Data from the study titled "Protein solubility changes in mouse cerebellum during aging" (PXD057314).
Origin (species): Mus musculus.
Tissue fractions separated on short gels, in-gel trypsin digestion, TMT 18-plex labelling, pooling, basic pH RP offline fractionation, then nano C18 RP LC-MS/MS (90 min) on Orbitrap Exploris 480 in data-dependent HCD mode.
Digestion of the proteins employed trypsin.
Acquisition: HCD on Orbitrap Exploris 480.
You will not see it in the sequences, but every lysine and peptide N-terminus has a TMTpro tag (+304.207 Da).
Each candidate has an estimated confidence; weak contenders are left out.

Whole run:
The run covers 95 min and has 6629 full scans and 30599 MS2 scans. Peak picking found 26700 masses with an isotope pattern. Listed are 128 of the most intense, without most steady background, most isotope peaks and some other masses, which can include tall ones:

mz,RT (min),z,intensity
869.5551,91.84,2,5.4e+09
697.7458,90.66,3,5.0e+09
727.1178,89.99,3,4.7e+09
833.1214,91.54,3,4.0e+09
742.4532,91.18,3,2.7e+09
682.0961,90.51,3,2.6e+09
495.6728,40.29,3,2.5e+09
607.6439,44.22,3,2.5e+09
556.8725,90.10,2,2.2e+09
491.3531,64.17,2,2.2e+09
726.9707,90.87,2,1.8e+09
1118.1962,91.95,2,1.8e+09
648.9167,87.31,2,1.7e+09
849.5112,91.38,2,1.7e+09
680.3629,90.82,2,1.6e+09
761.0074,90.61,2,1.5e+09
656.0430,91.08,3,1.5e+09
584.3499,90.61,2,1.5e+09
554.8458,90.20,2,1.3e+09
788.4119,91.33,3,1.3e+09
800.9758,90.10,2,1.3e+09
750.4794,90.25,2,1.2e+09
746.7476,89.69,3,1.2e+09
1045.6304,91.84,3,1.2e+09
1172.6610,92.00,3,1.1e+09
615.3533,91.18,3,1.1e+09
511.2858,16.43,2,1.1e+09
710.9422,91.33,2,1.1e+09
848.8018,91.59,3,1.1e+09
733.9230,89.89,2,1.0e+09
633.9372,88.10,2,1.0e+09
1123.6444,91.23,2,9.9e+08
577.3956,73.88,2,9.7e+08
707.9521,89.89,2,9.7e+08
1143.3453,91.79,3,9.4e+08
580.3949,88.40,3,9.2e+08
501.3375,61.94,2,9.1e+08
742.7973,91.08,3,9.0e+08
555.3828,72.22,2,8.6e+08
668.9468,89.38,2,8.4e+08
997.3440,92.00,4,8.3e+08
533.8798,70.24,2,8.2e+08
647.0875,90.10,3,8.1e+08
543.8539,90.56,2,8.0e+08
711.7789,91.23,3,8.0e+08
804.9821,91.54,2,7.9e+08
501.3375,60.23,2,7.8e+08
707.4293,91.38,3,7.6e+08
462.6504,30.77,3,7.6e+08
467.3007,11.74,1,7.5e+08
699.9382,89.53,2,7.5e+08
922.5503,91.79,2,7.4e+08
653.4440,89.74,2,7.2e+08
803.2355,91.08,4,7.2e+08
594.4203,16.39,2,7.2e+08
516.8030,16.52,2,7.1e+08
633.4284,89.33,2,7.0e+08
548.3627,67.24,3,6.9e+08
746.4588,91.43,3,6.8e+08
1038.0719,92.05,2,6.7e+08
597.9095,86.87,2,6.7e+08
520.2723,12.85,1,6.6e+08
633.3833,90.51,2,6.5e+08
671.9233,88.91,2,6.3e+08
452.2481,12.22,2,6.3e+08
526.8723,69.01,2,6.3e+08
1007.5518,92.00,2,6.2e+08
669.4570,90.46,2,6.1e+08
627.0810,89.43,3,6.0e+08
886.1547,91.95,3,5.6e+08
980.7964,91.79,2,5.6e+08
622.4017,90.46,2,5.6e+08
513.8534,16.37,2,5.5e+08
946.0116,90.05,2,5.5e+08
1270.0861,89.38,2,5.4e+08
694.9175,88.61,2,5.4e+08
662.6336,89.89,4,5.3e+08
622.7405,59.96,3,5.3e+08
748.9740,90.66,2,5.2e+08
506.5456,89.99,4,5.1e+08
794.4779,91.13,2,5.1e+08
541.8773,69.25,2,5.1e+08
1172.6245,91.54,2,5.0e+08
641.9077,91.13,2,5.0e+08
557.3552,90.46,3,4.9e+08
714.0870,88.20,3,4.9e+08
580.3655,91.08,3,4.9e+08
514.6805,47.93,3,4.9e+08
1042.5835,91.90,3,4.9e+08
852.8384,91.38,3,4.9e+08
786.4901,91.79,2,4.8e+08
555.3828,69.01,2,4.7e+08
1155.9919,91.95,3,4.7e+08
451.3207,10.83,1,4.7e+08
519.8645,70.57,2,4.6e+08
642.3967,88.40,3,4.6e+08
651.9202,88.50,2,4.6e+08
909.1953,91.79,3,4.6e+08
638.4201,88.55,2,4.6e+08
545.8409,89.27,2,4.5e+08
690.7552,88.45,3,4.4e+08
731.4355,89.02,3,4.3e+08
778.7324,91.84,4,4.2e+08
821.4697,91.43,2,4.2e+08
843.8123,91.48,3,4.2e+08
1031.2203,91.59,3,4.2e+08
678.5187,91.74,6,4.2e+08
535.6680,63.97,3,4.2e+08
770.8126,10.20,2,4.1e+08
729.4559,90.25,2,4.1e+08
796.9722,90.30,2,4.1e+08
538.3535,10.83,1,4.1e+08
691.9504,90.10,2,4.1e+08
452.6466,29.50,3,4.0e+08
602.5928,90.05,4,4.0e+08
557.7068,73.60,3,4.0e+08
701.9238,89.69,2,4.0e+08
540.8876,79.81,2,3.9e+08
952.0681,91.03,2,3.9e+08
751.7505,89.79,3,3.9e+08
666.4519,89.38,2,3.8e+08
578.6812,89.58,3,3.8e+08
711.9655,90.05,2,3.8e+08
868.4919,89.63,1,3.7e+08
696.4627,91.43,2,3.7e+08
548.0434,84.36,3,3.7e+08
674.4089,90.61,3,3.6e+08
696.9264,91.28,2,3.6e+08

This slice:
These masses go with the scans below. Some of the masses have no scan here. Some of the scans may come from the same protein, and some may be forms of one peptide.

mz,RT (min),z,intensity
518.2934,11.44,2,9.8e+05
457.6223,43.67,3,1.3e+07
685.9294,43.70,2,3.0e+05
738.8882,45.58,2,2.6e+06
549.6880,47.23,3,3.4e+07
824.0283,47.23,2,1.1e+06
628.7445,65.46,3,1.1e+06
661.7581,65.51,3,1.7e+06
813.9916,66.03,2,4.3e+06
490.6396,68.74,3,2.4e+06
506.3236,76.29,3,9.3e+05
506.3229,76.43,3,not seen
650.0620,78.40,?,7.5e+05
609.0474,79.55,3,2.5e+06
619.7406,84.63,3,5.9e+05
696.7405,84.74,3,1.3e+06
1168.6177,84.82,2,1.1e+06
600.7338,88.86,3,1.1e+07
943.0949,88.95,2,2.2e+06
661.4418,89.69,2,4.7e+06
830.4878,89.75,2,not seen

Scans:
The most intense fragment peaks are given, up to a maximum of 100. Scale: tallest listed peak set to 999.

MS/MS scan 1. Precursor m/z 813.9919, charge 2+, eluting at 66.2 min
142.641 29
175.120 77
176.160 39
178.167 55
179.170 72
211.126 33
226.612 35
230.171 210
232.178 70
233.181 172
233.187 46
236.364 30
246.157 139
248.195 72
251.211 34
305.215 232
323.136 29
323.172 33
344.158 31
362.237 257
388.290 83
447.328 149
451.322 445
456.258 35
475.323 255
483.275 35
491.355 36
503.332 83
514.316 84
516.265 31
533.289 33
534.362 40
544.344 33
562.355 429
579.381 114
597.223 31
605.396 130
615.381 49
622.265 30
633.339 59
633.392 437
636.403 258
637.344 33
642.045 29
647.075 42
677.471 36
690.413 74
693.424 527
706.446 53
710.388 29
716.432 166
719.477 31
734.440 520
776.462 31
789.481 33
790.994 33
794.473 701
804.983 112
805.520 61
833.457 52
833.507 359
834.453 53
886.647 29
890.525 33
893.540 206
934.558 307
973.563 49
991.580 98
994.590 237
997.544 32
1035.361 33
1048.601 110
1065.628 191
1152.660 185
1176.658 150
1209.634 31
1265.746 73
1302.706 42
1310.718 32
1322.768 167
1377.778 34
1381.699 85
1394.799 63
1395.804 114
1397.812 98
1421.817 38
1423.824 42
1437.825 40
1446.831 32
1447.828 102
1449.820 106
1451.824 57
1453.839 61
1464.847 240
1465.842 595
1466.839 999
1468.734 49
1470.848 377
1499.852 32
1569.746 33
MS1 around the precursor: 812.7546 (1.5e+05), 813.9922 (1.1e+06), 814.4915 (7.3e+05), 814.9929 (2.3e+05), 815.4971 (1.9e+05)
Marked peaks: [(451.322, "y1"), (579.381, "y2"), (636.403, "y3"), (693.424, "y4"), (794.473, "y5"), (893.540, "y6"), (994.590, "y7"), (1065.628, "y8"), (1152.660, "y9"), (1265.746, "y10"), (362.237, "b1"), (475.323, "b2"), (562.355, "b3"), (633.392, "b4"), (734.440, "b5"), (833.507, "b6"), (934.558, "b7"), (991.580, "b8"), (1048.601, "b9"), (1176.658, "b10"), (776.462, "y5-H2O"), (544.344, "b3-H2O"), (615.381, "b4-H2O"), (716.432, "b5-H2O"), (973.563, "b8-H2O"), (447.328, "a2"), (534.362, "a3"), (605.396, "a4"), (706.446, "a5"), (804.983, "parent-H2O++"), (344.158, "int. TGGQ"), (305.215, "tag ion")]
Sequence: GLSATVTGGQK
Probability correct: 99%

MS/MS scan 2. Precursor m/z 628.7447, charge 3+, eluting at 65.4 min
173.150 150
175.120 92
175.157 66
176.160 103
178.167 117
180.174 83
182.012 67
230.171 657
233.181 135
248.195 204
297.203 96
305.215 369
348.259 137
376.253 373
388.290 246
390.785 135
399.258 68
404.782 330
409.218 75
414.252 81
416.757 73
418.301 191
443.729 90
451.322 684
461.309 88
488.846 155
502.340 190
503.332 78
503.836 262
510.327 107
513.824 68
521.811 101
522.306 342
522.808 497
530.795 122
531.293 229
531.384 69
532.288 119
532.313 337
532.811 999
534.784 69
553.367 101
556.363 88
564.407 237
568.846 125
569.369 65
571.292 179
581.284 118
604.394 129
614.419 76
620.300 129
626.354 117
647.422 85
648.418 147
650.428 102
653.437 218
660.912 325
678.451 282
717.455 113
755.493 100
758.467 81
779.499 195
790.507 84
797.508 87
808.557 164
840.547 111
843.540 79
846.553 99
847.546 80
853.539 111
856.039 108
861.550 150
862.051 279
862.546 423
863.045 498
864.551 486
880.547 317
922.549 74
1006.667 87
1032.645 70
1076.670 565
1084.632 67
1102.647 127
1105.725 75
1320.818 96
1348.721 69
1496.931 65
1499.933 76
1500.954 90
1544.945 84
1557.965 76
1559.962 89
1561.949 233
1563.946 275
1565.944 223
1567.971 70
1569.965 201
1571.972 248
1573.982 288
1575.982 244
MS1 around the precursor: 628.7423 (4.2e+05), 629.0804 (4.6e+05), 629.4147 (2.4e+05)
Marked peaks: [(451.322, "y1"), (564.407, "y2"), (678.451, "y3"), (779.499, "y4"), (880.547, "y5"), (1076.670, "y7"), (376.253, "b1"), (808.557, "b2"), (404.782, "b2++"), (1105.725, "b5"), (553.367, "b5++"), (1320.818, "b7"), (660.912, "b7++"), (717.455, "b8++"), (348.259, "a1"), (626.354, "int. PVTTNL"), (305.215, "tag ion")]
Sequence: AKPVTTNLK
Probability correct: 99%

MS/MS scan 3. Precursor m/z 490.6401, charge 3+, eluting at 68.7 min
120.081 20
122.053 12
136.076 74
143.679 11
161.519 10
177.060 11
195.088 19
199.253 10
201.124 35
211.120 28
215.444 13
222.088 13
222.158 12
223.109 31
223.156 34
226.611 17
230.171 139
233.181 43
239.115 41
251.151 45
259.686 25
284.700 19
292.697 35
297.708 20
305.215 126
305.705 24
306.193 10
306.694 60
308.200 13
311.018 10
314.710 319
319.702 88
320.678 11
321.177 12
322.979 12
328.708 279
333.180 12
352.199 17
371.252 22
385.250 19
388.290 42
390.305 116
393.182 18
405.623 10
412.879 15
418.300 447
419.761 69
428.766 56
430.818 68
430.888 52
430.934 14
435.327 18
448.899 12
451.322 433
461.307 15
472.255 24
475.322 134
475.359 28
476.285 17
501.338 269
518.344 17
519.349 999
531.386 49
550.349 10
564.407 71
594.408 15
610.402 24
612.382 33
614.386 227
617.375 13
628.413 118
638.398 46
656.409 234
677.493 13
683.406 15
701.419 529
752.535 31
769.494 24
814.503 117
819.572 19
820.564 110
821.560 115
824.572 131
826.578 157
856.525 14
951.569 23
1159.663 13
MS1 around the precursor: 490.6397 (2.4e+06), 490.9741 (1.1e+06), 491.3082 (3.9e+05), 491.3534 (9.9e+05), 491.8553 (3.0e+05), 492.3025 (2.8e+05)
Marked peaks: [(451.322, "y1"), (614.386, "y2"), (701.419, "y3"), (814.503, "y4"), (951.569, "y5"), (476.285, "y5++"), (418.300, "b1"), (519.349, "b2"), (656.409, "b3"), (328.708, "b3++"), (769.494, "b4"), (385.250, "b4++"), (856.525, "b5"), (428.766, "b5++"), (683.406, "y3-H2O"), (501.338, "b2-H2O"), (638.398, "b3-H2O"), (319.702, "b3-H2O++"), (419.761, "b5-H2O++"), (390.305, "a1"), (628.413, "a3"), (201.124, "int. LS"), (211.120, "int. TH-CO"), (223.156, "int. HL-CO"), (239.115, "int. TH"), (251.151, "int. HL"), (352.199, "int. THL"), (136.076, "imm Y"), (305.215, "tag ion")]
Sequence: LTHLSYK
Probability correct: 99%

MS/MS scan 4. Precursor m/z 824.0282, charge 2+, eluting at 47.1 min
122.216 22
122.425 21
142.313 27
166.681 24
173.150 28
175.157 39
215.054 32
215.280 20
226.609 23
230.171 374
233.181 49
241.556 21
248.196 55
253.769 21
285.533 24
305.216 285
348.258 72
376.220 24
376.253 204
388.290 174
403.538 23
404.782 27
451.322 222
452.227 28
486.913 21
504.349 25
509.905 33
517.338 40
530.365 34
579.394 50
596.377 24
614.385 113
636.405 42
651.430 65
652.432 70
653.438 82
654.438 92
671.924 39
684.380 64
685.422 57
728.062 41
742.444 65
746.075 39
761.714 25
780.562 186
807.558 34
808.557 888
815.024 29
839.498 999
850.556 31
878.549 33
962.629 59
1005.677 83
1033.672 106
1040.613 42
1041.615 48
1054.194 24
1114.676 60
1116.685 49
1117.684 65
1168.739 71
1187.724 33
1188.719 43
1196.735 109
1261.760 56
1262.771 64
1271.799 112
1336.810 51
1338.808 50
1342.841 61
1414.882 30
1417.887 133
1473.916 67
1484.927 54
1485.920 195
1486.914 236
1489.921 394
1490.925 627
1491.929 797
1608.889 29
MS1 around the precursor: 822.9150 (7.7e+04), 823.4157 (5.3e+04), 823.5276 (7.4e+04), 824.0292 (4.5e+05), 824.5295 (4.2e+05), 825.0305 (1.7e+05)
Marked peaks: [(451.322, "y1"), (614.385, "y2"), (685.422, "y3"), (742.444, "y4"), (839.498, "y5"), (1271.799, "y6"), (636.405, "y6++"), (376.253, "b1"), (808.557, "b2"), (962.629, "b4"), (1033.672, "b5"), (517.338, "b5++"), (1196.735, "b6"), (596.377, "y2-H2O"), (348.258, "a1"), (780.562, "a2"), (1005.677, "a5"), (1168.739, "a6"), (815.024, "parent-H2O++"), (305.216, "tag ion")]
Sequence: AKPGAYK
Probability correct: 99%

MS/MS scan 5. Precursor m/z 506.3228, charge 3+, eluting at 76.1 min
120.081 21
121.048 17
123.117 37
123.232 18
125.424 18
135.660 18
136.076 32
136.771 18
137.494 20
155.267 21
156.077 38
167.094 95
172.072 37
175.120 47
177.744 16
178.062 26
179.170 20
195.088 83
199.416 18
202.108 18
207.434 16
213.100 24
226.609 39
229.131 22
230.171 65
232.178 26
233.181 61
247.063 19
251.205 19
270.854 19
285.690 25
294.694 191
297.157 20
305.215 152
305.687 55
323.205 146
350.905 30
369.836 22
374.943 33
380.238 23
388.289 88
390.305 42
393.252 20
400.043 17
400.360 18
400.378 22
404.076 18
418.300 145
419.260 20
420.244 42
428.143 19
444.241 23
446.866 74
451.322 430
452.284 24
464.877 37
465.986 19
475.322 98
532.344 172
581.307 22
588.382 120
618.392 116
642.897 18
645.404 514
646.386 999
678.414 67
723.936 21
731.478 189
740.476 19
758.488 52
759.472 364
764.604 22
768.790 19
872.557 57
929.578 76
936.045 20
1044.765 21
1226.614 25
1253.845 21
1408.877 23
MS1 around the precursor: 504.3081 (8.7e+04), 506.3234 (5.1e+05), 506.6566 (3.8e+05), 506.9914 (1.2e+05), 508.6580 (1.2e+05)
Marked peaks: [(451.322, "y1"), (588.382, "y2"), (294.694, "y2++"), (645.404, "y3"), (323.205, "y3++"), (758.488, "y4"), (418.300, "b1"), (475.322, "b2"), (532.344, "b3"), (646.386, "b4"), (759.472, "b5"), (872.557, "b6"), (929.578, "b7"), (740.476, "y4-H2O"), (390.305, "a1"), (618.392, "a4"), (731.478, "a5"), (167.094, "int. GH-CO"), (172.072, "int. GN"), (195.088, "int. GH"), (305.215, "tag ion")]
Sequence: LGGNLIGHK
Probability correct: 99%

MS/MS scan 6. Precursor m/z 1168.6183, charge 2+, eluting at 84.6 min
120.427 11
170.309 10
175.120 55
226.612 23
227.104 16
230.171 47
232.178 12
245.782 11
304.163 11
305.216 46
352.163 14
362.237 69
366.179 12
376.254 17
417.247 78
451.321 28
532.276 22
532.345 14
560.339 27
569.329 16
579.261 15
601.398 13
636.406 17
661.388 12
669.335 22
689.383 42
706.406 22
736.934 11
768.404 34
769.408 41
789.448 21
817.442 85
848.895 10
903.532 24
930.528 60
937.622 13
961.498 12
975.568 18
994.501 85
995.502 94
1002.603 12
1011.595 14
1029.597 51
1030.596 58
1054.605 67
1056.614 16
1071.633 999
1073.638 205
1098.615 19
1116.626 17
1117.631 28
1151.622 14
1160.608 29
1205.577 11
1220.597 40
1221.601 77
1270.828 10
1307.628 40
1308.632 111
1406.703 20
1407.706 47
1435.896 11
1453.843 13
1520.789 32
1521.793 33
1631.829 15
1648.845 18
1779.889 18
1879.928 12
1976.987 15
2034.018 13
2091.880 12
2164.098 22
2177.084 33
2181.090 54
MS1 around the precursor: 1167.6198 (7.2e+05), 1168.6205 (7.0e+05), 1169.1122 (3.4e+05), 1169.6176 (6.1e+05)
Marked peaks: [(175.120, "y1"), (304.163, "y2"), (417.247, "y3"), (532.276, "y4"), (669.335, "y5"), (768.404, "y6"), (994.501, "y8"), (1220.597, "y10"), (1307.628, "y11"), (1406.703, "y12"), (362.237, "b1"), (560.339, "b3"), (689.383, "b4"), (817.442, "b5"), (930.528, "b6"), (1029.597, "b7"), (1116.626, "b8"), (1098.615, "b8-H2O"), (532.345, "a3"), (661.388, "a4"), (789.448, "a5"), (352.163, "int. VHD"), (366.179, "int. EVH"), (305.216, "tag ion"), (995.502, "y8 13C"), (1030.596, "b7 13C")]
Sequence: GPTEQLVSPEPEVHDIER
Probability correct: 90%

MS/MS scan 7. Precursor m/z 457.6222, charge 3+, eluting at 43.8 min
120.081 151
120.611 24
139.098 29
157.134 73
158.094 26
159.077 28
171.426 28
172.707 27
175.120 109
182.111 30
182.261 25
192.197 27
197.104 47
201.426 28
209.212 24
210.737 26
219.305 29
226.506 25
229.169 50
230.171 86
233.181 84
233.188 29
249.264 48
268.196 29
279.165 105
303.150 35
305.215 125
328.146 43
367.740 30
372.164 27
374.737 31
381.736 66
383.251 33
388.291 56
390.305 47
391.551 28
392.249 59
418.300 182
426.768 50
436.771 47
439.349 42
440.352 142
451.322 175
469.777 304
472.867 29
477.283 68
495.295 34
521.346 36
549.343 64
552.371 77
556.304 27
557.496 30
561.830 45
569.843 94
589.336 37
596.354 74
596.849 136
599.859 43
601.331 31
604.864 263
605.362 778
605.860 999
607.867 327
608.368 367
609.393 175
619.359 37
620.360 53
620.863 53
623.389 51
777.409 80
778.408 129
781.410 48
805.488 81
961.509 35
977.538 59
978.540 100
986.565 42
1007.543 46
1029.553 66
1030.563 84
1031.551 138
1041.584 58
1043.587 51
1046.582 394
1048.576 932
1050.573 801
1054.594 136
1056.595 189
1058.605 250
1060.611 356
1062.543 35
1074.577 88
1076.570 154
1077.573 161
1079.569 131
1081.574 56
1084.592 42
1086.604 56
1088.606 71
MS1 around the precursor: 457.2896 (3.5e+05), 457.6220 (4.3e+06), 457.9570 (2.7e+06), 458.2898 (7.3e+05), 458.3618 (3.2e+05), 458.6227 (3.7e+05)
Marked peaks: [(451.322, "y1"), (552.371, "y2"), (609.393, "y3"), (383.251, "y4++"), (477.283, "y6++"), (418.300, "b1"), (549.343, "b2"), (381.736, "b4++"), (374.737, "y4-NH3++"), (805.488, "y5-NH3"), (390.305, "a1"), (521.346, "a2"), (305.215, "tag ion")]
Sequence: LMGRGTK
Probability correct: 90%

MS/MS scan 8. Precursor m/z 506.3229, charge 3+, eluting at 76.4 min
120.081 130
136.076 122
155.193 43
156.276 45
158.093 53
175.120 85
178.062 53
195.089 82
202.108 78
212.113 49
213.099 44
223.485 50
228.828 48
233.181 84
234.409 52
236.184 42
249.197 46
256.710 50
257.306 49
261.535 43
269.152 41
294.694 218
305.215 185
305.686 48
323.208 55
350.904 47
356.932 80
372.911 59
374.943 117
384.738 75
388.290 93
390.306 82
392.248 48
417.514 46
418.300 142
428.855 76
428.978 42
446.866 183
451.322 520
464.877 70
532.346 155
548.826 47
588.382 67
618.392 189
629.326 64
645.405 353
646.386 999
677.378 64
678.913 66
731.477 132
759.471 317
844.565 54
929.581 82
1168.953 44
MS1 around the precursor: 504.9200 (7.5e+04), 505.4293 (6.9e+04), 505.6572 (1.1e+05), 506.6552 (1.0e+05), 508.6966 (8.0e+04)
Same precursor as scan 5 and at about the same time. Shared peaks include that scan's b4, b5, b7, y1, y2, y2++, y3 and y3++.
Marked peaks: [(451.322, "y1"), (588.382, "y2"), (294.694, "y2++"), (645.405, "y3"), (323.208, "y3++"), (418.300, "b1"), (532.346, "b3"), (646.386, "b4"), (759.471, "b5"), (929.581, "b7"), (390.306, "a1"), (618.392, "a4"), (731.477, "a5"), (195.089, "int. GH"), (305.215, "tag ion")]
Sequence: LGGNLIGHK
Probability correct: 99%

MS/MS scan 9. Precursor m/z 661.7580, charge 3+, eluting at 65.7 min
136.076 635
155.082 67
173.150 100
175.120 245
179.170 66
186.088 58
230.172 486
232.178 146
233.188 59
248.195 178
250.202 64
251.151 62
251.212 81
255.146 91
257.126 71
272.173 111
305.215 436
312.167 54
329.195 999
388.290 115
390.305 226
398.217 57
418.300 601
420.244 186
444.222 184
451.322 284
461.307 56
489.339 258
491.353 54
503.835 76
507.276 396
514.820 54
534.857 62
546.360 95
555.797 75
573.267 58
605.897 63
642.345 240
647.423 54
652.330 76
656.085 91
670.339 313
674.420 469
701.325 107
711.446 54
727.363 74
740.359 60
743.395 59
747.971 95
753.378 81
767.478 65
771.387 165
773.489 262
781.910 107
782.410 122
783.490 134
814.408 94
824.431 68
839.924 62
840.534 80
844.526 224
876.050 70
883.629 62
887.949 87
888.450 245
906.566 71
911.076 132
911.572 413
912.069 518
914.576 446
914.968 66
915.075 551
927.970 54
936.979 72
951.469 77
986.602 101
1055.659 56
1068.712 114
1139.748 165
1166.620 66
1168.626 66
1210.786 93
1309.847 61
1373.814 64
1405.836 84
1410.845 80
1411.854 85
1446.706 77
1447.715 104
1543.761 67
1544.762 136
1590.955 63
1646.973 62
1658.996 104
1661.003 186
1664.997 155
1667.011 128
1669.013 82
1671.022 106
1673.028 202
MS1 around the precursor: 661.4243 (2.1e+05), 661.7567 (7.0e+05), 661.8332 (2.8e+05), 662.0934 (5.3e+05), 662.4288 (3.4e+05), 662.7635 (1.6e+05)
Marked peaks: [(451.322, "y1"), (883.629, "y2"), (1068.712, "y4"), (534.857, "y4++"), (1139.748, "y5"), (1210.786, "y6"), (605.897, "y6++"), (1309.847, "y7"), (747.971, "y9++"), (783.490, "y10++"), (418.300, "b1"), (489.339, "b2"), (546.360, "b3"), (674.420, "b4"), (773.489, "b5"), (844.526, "b6"), (986.602, "b8"), (390.305, "a1"), (656.085, "parent-NH3+++"), (257.126, "int. AGQ"), (305.215, "tag ion")]
Sequence: IAGQVAAANKK
Probability correct: 99%

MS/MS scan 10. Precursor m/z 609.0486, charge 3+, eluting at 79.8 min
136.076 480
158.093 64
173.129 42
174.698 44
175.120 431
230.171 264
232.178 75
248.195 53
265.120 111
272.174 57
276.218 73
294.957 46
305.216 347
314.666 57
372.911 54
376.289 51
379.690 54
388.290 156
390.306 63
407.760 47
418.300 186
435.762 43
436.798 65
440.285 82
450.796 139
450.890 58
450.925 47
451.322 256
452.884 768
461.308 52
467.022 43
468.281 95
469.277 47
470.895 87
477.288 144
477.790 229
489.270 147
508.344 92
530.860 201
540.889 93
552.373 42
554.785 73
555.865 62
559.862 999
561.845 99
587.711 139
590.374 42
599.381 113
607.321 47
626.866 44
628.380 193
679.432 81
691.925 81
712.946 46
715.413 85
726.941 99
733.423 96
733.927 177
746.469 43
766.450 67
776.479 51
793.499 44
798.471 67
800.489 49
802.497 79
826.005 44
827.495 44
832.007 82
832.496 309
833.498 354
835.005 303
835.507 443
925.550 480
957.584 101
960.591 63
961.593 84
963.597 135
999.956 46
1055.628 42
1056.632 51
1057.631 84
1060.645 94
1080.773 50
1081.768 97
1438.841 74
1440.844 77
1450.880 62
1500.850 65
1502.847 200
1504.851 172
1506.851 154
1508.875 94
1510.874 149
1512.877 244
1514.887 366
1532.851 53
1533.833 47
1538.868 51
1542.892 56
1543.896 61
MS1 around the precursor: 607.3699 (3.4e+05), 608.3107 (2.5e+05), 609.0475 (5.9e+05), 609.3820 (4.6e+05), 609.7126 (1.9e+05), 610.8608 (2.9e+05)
Marked peaks: [(175.120, "y1"), (628.380, "y6"), (715.413, "y7"), (925.550, "y9"), (679.432, "y10++"), (468.281, "b1"), (450.796, "b2++"), (555.865, "b4++"), (599.381, "b5++"), (726.941, "b8++"), (776.479, "b9++"), (826.005, "b10++"), (158.093, "y1-NH3"), (590.374, "b5-H2O++"), (440.285, "a1"), (136.076, "imm Y"), (305.216, "tag ion")]
Sequence: YKPLSPSAVVR
Probability correct: 99%

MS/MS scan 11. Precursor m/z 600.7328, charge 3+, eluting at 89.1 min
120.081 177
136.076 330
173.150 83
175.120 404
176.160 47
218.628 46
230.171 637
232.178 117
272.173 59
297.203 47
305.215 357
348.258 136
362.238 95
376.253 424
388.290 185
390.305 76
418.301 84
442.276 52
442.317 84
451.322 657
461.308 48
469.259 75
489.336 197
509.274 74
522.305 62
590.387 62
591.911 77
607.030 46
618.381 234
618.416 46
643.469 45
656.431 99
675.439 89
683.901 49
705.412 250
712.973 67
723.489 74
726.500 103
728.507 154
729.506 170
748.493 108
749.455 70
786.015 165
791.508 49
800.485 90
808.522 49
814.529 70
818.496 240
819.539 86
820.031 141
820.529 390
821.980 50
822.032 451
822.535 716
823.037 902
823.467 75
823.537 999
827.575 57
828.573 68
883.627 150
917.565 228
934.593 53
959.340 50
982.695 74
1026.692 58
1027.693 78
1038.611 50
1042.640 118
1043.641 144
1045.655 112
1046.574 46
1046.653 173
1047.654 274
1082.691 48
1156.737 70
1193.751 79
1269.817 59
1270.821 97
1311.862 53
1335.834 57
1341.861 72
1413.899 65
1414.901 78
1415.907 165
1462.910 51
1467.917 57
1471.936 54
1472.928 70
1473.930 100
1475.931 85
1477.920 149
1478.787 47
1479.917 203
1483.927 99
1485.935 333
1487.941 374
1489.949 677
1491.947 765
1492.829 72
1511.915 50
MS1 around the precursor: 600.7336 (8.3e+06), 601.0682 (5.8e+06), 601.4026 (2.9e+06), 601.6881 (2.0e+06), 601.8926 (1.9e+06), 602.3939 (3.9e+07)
Marked peaks: [(451.322, "y1"), (883.627, "y2"), (442.317, "y2++"), (982.695, "y3"), (591.911, "y5++"), (1311.862, "y6"), (656.431, "y6++"), (712.973, "y7++"), (376.253, "b1"), (489.336, "b2"), (618.381, "b3"), (705.412, "b4"), (818.496, "b5"), (917.565, "b6"), (675.439, "b7++"), (800.485, "b5-H2O"), (348.258, "a1"), (590.387, "a3"), (305.215, "tag ion")]
Sequence: AIESLVKK
Probability correct: 99%

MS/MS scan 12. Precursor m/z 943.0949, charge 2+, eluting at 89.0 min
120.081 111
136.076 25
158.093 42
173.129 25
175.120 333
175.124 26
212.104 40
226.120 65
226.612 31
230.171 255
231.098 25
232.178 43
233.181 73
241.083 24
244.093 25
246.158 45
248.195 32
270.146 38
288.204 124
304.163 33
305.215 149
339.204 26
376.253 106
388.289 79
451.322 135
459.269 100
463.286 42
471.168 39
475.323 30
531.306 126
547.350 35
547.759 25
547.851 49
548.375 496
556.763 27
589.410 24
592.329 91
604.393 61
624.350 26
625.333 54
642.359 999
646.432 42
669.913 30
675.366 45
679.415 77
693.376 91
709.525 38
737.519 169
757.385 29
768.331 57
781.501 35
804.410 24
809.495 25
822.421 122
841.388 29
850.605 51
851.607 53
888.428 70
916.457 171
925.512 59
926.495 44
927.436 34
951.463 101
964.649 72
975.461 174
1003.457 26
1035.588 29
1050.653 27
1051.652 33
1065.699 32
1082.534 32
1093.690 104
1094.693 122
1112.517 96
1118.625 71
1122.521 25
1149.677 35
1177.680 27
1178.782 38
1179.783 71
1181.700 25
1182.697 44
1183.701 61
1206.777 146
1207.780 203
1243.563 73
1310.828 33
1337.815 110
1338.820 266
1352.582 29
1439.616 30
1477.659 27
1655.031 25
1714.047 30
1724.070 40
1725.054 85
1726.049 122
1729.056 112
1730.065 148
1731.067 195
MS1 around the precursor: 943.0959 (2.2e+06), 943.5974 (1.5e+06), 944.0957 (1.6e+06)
Marked peaks: [(451.322, "y1"), (548.375, "y2"), (679.415, "y3"), (1035.588, "y6"), (737.519, "b1"), (850.605, "b2"), (964.649, "b3"), (1093.690, "b4"), (547.350, "b4++"), (1206.777, "b5"), (1337.815, "b6"), (709.525, "a1"), (1065.699, "a4"), (1178.782, "a5"), (305.215, "tag ion"), (851.607, "b2 13C"), (1094.693, "b4 13C"), (1207.780, "b5 13C")]
Sequence: KINELMPK
Probability correct: 99%

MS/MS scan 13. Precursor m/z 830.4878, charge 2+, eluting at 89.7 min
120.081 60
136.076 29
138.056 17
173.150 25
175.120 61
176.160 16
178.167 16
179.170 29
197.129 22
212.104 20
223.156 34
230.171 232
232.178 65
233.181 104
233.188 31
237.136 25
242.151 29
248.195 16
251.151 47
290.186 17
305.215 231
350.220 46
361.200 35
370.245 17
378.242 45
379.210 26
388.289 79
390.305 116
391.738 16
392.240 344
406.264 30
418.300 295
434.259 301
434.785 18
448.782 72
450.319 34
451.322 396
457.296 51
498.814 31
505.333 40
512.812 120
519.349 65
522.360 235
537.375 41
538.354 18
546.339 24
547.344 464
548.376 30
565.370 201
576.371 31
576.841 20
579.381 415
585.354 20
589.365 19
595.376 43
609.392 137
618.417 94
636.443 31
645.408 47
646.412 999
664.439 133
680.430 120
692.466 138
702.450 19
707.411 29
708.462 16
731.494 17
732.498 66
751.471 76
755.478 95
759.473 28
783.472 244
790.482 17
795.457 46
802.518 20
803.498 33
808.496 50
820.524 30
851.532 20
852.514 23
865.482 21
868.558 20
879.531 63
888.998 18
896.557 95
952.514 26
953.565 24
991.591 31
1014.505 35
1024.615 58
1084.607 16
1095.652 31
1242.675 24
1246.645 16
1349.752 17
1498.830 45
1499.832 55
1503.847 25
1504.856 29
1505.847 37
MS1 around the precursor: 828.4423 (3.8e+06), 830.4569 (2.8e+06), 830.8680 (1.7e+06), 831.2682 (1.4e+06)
Marked peaks: [(451.322, "y1"), (538.354, "y2"), (595.376, "y3"), (708.462, "y4"), (852.514, "y6"), (953.565, "y7"), (1084.607, "y8"), (1242.675, "y10"), (418.300, "b1"), (505.333, "b2"), (576.371, "b3"), (707.411, "b4"), (865.482, "b6"), (952.514, "b7"), (390.305, "a1"), (548.376, "a3"), (305.215, "tag ion")]
Sequence: LSAMTGSIGSK
Probability correct: 90%

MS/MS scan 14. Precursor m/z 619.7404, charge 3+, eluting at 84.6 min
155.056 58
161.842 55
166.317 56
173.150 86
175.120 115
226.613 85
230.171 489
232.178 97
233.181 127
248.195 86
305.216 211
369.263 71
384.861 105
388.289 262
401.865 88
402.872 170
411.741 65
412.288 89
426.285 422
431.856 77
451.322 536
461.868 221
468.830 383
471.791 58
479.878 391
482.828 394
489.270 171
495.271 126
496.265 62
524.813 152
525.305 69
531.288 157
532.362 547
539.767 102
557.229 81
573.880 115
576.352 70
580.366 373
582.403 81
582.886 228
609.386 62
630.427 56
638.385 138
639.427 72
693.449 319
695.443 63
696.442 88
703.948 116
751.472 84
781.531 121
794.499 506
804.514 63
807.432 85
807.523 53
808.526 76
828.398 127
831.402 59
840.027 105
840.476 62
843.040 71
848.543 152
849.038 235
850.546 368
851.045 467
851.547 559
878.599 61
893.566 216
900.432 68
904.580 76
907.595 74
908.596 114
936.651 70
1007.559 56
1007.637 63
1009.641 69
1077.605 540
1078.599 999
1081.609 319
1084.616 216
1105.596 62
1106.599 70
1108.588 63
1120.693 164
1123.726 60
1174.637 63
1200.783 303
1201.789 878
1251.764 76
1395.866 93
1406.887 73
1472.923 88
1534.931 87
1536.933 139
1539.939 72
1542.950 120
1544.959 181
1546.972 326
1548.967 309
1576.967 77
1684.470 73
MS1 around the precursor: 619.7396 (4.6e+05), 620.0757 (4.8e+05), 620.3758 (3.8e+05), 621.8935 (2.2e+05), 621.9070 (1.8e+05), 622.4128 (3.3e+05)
Marked peaks: [(451.322, "y1"), (580.366, "y2"), (693.449, "y3"), (794.499, "y4"), (893.566, "y5"), (1120.693, "y7"), (369.263, "b1++"), (426.285, "b2++"), (482.828, "b3++"), (532.362, "b4++"), (582.886, "b5++"), (639.427, "b6++"), (1406.887, "b7"), (703.948, "b7++"), (573.880, "b5-H2O++"), (630.427, "b6-H2O++"), (936.651, "a3"), (305.216, "tag ion")]
Sequence: KNIVTLEK
Probability correct: 99%

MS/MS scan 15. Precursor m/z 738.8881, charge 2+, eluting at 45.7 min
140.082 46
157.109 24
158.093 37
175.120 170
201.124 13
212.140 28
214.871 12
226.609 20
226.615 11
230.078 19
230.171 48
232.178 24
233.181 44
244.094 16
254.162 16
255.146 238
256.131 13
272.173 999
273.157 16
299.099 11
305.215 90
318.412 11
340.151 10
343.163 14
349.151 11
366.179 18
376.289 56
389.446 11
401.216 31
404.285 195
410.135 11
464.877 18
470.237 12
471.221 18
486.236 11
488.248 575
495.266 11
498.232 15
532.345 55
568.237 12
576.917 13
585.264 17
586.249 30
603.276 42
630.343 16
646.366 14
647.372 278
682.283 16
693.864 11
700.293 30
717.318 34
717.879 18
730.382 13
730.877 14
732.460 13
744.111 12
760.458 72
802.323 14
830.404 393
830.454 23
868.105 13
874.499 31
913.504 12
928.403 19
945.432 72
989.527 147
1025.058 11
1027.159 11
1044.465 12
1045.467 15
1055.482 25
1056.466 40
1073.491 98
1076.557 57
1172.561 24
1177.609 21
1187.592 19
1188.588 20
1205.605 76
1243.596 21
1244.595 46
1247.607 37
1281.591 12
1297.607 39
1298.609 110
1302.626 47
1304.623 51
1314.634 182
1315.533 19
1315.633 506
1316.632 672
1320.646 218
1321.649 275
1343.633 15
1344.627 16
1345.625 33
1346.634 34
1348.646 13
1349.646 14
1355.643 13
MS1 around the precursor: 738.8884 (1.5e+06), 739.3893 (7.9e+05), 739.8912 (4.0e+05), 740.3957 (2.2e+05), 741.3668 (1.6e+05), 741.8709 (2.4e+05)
Marked peaks: [(175.120, "y1"), (272.173, "y2"), (401.216, "y3"), (488.248, "y4"), (603.276, "y5"), (717.318, "y6"), (830.404, "y7"), (945.432, "y8"), (1073.491, "y9"), (404.285, "b1"), (532.345, "b2"), (647.372, "b3"), (760.458, "b4"), (874.499, "b5"), (989.527, "b6"), (1076.557, "b7"), (1205.605, "b8"), (157.109, "y1-H2O"), (158.093, "y1-NH3"), (254.162, "y2-H2O"), (255.146, "y2-NH3"), (470.237, "y4-H2O"), (471.221, "y4-NH3"), (585.264, "y5-H2O"), (586.249, "y5-NH3"), (700.293, "y6-NH3"), (928.403, "y8-NH3"), (1055.482, "y9-H2O"), (1056.466, "y9-NH3"), (630.343, "b3-NH3"), (1187.592, "b8-H2O"), (376.289, "a1"), (732.460, "a4"), (1177.609, "a8"), (230.078, "int. ND"), (244.094, "int. QD"), (343.163, "int. DIN"), (305.215, "tag ion"), (1188.588, "b8-H2O 13C")]
Sequence: VQDINDSEPR
Probability correct: 99%

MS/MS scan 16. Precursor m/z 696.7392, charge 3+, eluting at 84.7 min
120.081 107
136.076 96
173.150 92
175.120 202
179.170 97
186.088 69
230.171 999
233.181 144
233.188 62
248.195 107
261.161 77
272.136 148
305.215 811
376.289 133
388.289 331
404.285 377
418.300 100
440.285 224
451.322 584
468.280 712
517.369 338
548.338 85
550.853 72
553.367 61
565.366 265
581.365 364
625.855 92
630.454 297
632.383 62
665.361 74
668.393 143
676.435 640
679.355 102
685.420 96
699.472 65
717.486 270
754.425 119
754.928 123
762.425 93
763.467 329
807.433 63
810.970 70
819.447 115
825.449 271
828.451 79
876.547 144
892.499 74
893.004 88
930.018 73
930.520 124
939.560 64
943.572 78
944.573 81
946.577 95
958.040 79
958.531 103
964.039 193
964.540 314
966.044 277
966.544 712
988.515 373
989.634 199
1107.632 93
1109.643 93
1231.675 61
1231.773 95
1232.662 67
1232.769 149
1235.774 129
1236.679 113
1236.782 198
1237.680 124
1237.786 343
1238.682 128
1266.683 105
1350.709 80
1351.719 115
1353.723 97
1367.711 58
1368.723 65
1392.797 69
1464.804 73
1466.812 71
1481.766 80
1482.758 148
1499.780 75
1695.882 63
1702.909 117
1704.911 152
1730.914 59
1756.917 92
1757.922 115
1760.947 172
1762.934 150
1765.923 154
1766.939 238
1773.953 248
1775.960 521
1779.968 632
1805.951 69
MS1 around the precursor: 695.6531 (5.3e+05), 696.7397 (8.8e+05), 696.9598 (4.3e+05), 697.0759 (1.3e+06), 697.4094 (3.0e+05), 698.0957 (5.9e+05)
Marked peaks: [(451.322, "y1"), (565.366, "y2"), (825.449, "y4"), (988.515, "y5"), (754.425, "y7++"), (810.970, "y8++"), (468.280, "b1"), (581.365, "b2"), (668.393, "b3"), (550.853, "b4++"), (632.383, "b5++"), (1392.797, "b6"), (762.425, "b7++"), (819.447, "b8++"), (548.338, "y2-NH3"), (807.433, "y4-H2O"), (440.285, "a1"), (553.367, "a2"), (136.076, "imm Y"), (305.215, "tag ion"), (754.928, "y7++ 13C")]
Sequence: YISKYEMNK
Probability correct: 99%
Likely interfering peptide: VILSPQK [z=2] - b2 517.369, b3 630.454, y3 676.435, b4 717.486, y4 763.467, y5 876.547, y6 989.634

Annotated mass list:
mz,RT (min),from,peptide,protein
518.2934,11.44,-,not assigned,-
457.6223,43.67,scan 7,LMGRGTK,Plp1
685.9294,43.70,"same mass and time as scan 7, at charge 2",LMGRGTK,Plp1
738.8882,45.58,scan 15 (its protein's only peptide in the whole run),VQDINDSEPR,Cdh22 (rests on one peptide)
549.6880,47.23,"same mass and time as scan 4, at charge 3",AKPGAYK,Nomo1
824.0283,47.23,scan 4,AKPGAYK,Nomo1
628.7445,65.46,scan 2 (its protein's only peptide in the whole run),AKPVTTNLK,Rbis (rests on one peptide)
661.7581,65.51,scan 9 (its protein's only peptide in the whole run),IAGQVAAANKK,Rps19 (rests on one peptide)
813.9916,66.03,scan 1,GLSATVTGGQK,Plp1
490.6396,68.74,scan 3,LTHLSYK,Lratd2
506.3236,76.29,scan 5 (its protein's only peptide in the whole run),LGGNLIGHK,Zbtb43 (rests on one peptide)
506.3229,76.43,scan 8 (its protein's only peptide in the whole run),LGGNLIGHK,Zbtb43 (rests on one peptide)
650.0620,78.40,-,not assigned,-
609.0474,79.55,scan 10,YKPLSPSAVVR,Lratd2
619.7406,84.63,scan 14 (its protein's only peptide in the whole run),KNIVTLEK,Adck2 (rests on one peptide)
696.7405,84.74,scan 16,YISKYEMNK,C3
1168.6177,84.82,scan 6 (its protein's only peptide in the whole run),GPTEQLVSPEPEVHDIER,Ppm1a (rests on one peptide)
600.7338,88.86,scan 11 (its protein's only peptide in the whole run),AIESLVKK,Smad4 (rests on one peptide)
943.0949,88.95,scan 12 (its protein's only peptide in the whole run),KINELMPK,Manf (rests on one peptide)
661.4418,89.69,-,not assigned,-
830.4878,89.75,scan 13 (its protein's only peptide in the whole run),LSAMTGSIGSK,Sipa1l3 (rests on one peptide)

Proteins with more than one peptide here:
- Scans 1 and 7: 2 peptides of Myelin proteolipid protein (Plp1, P60202). These scans cover residues 112-122 and 270-276 of its 277 residues.
- Scans 3 and 10: 2 peptides of LRAT domain containing 1 (Lratd2, D3YXJ5). These scans cover residues 8-14 and 173-183 of its 310 residues.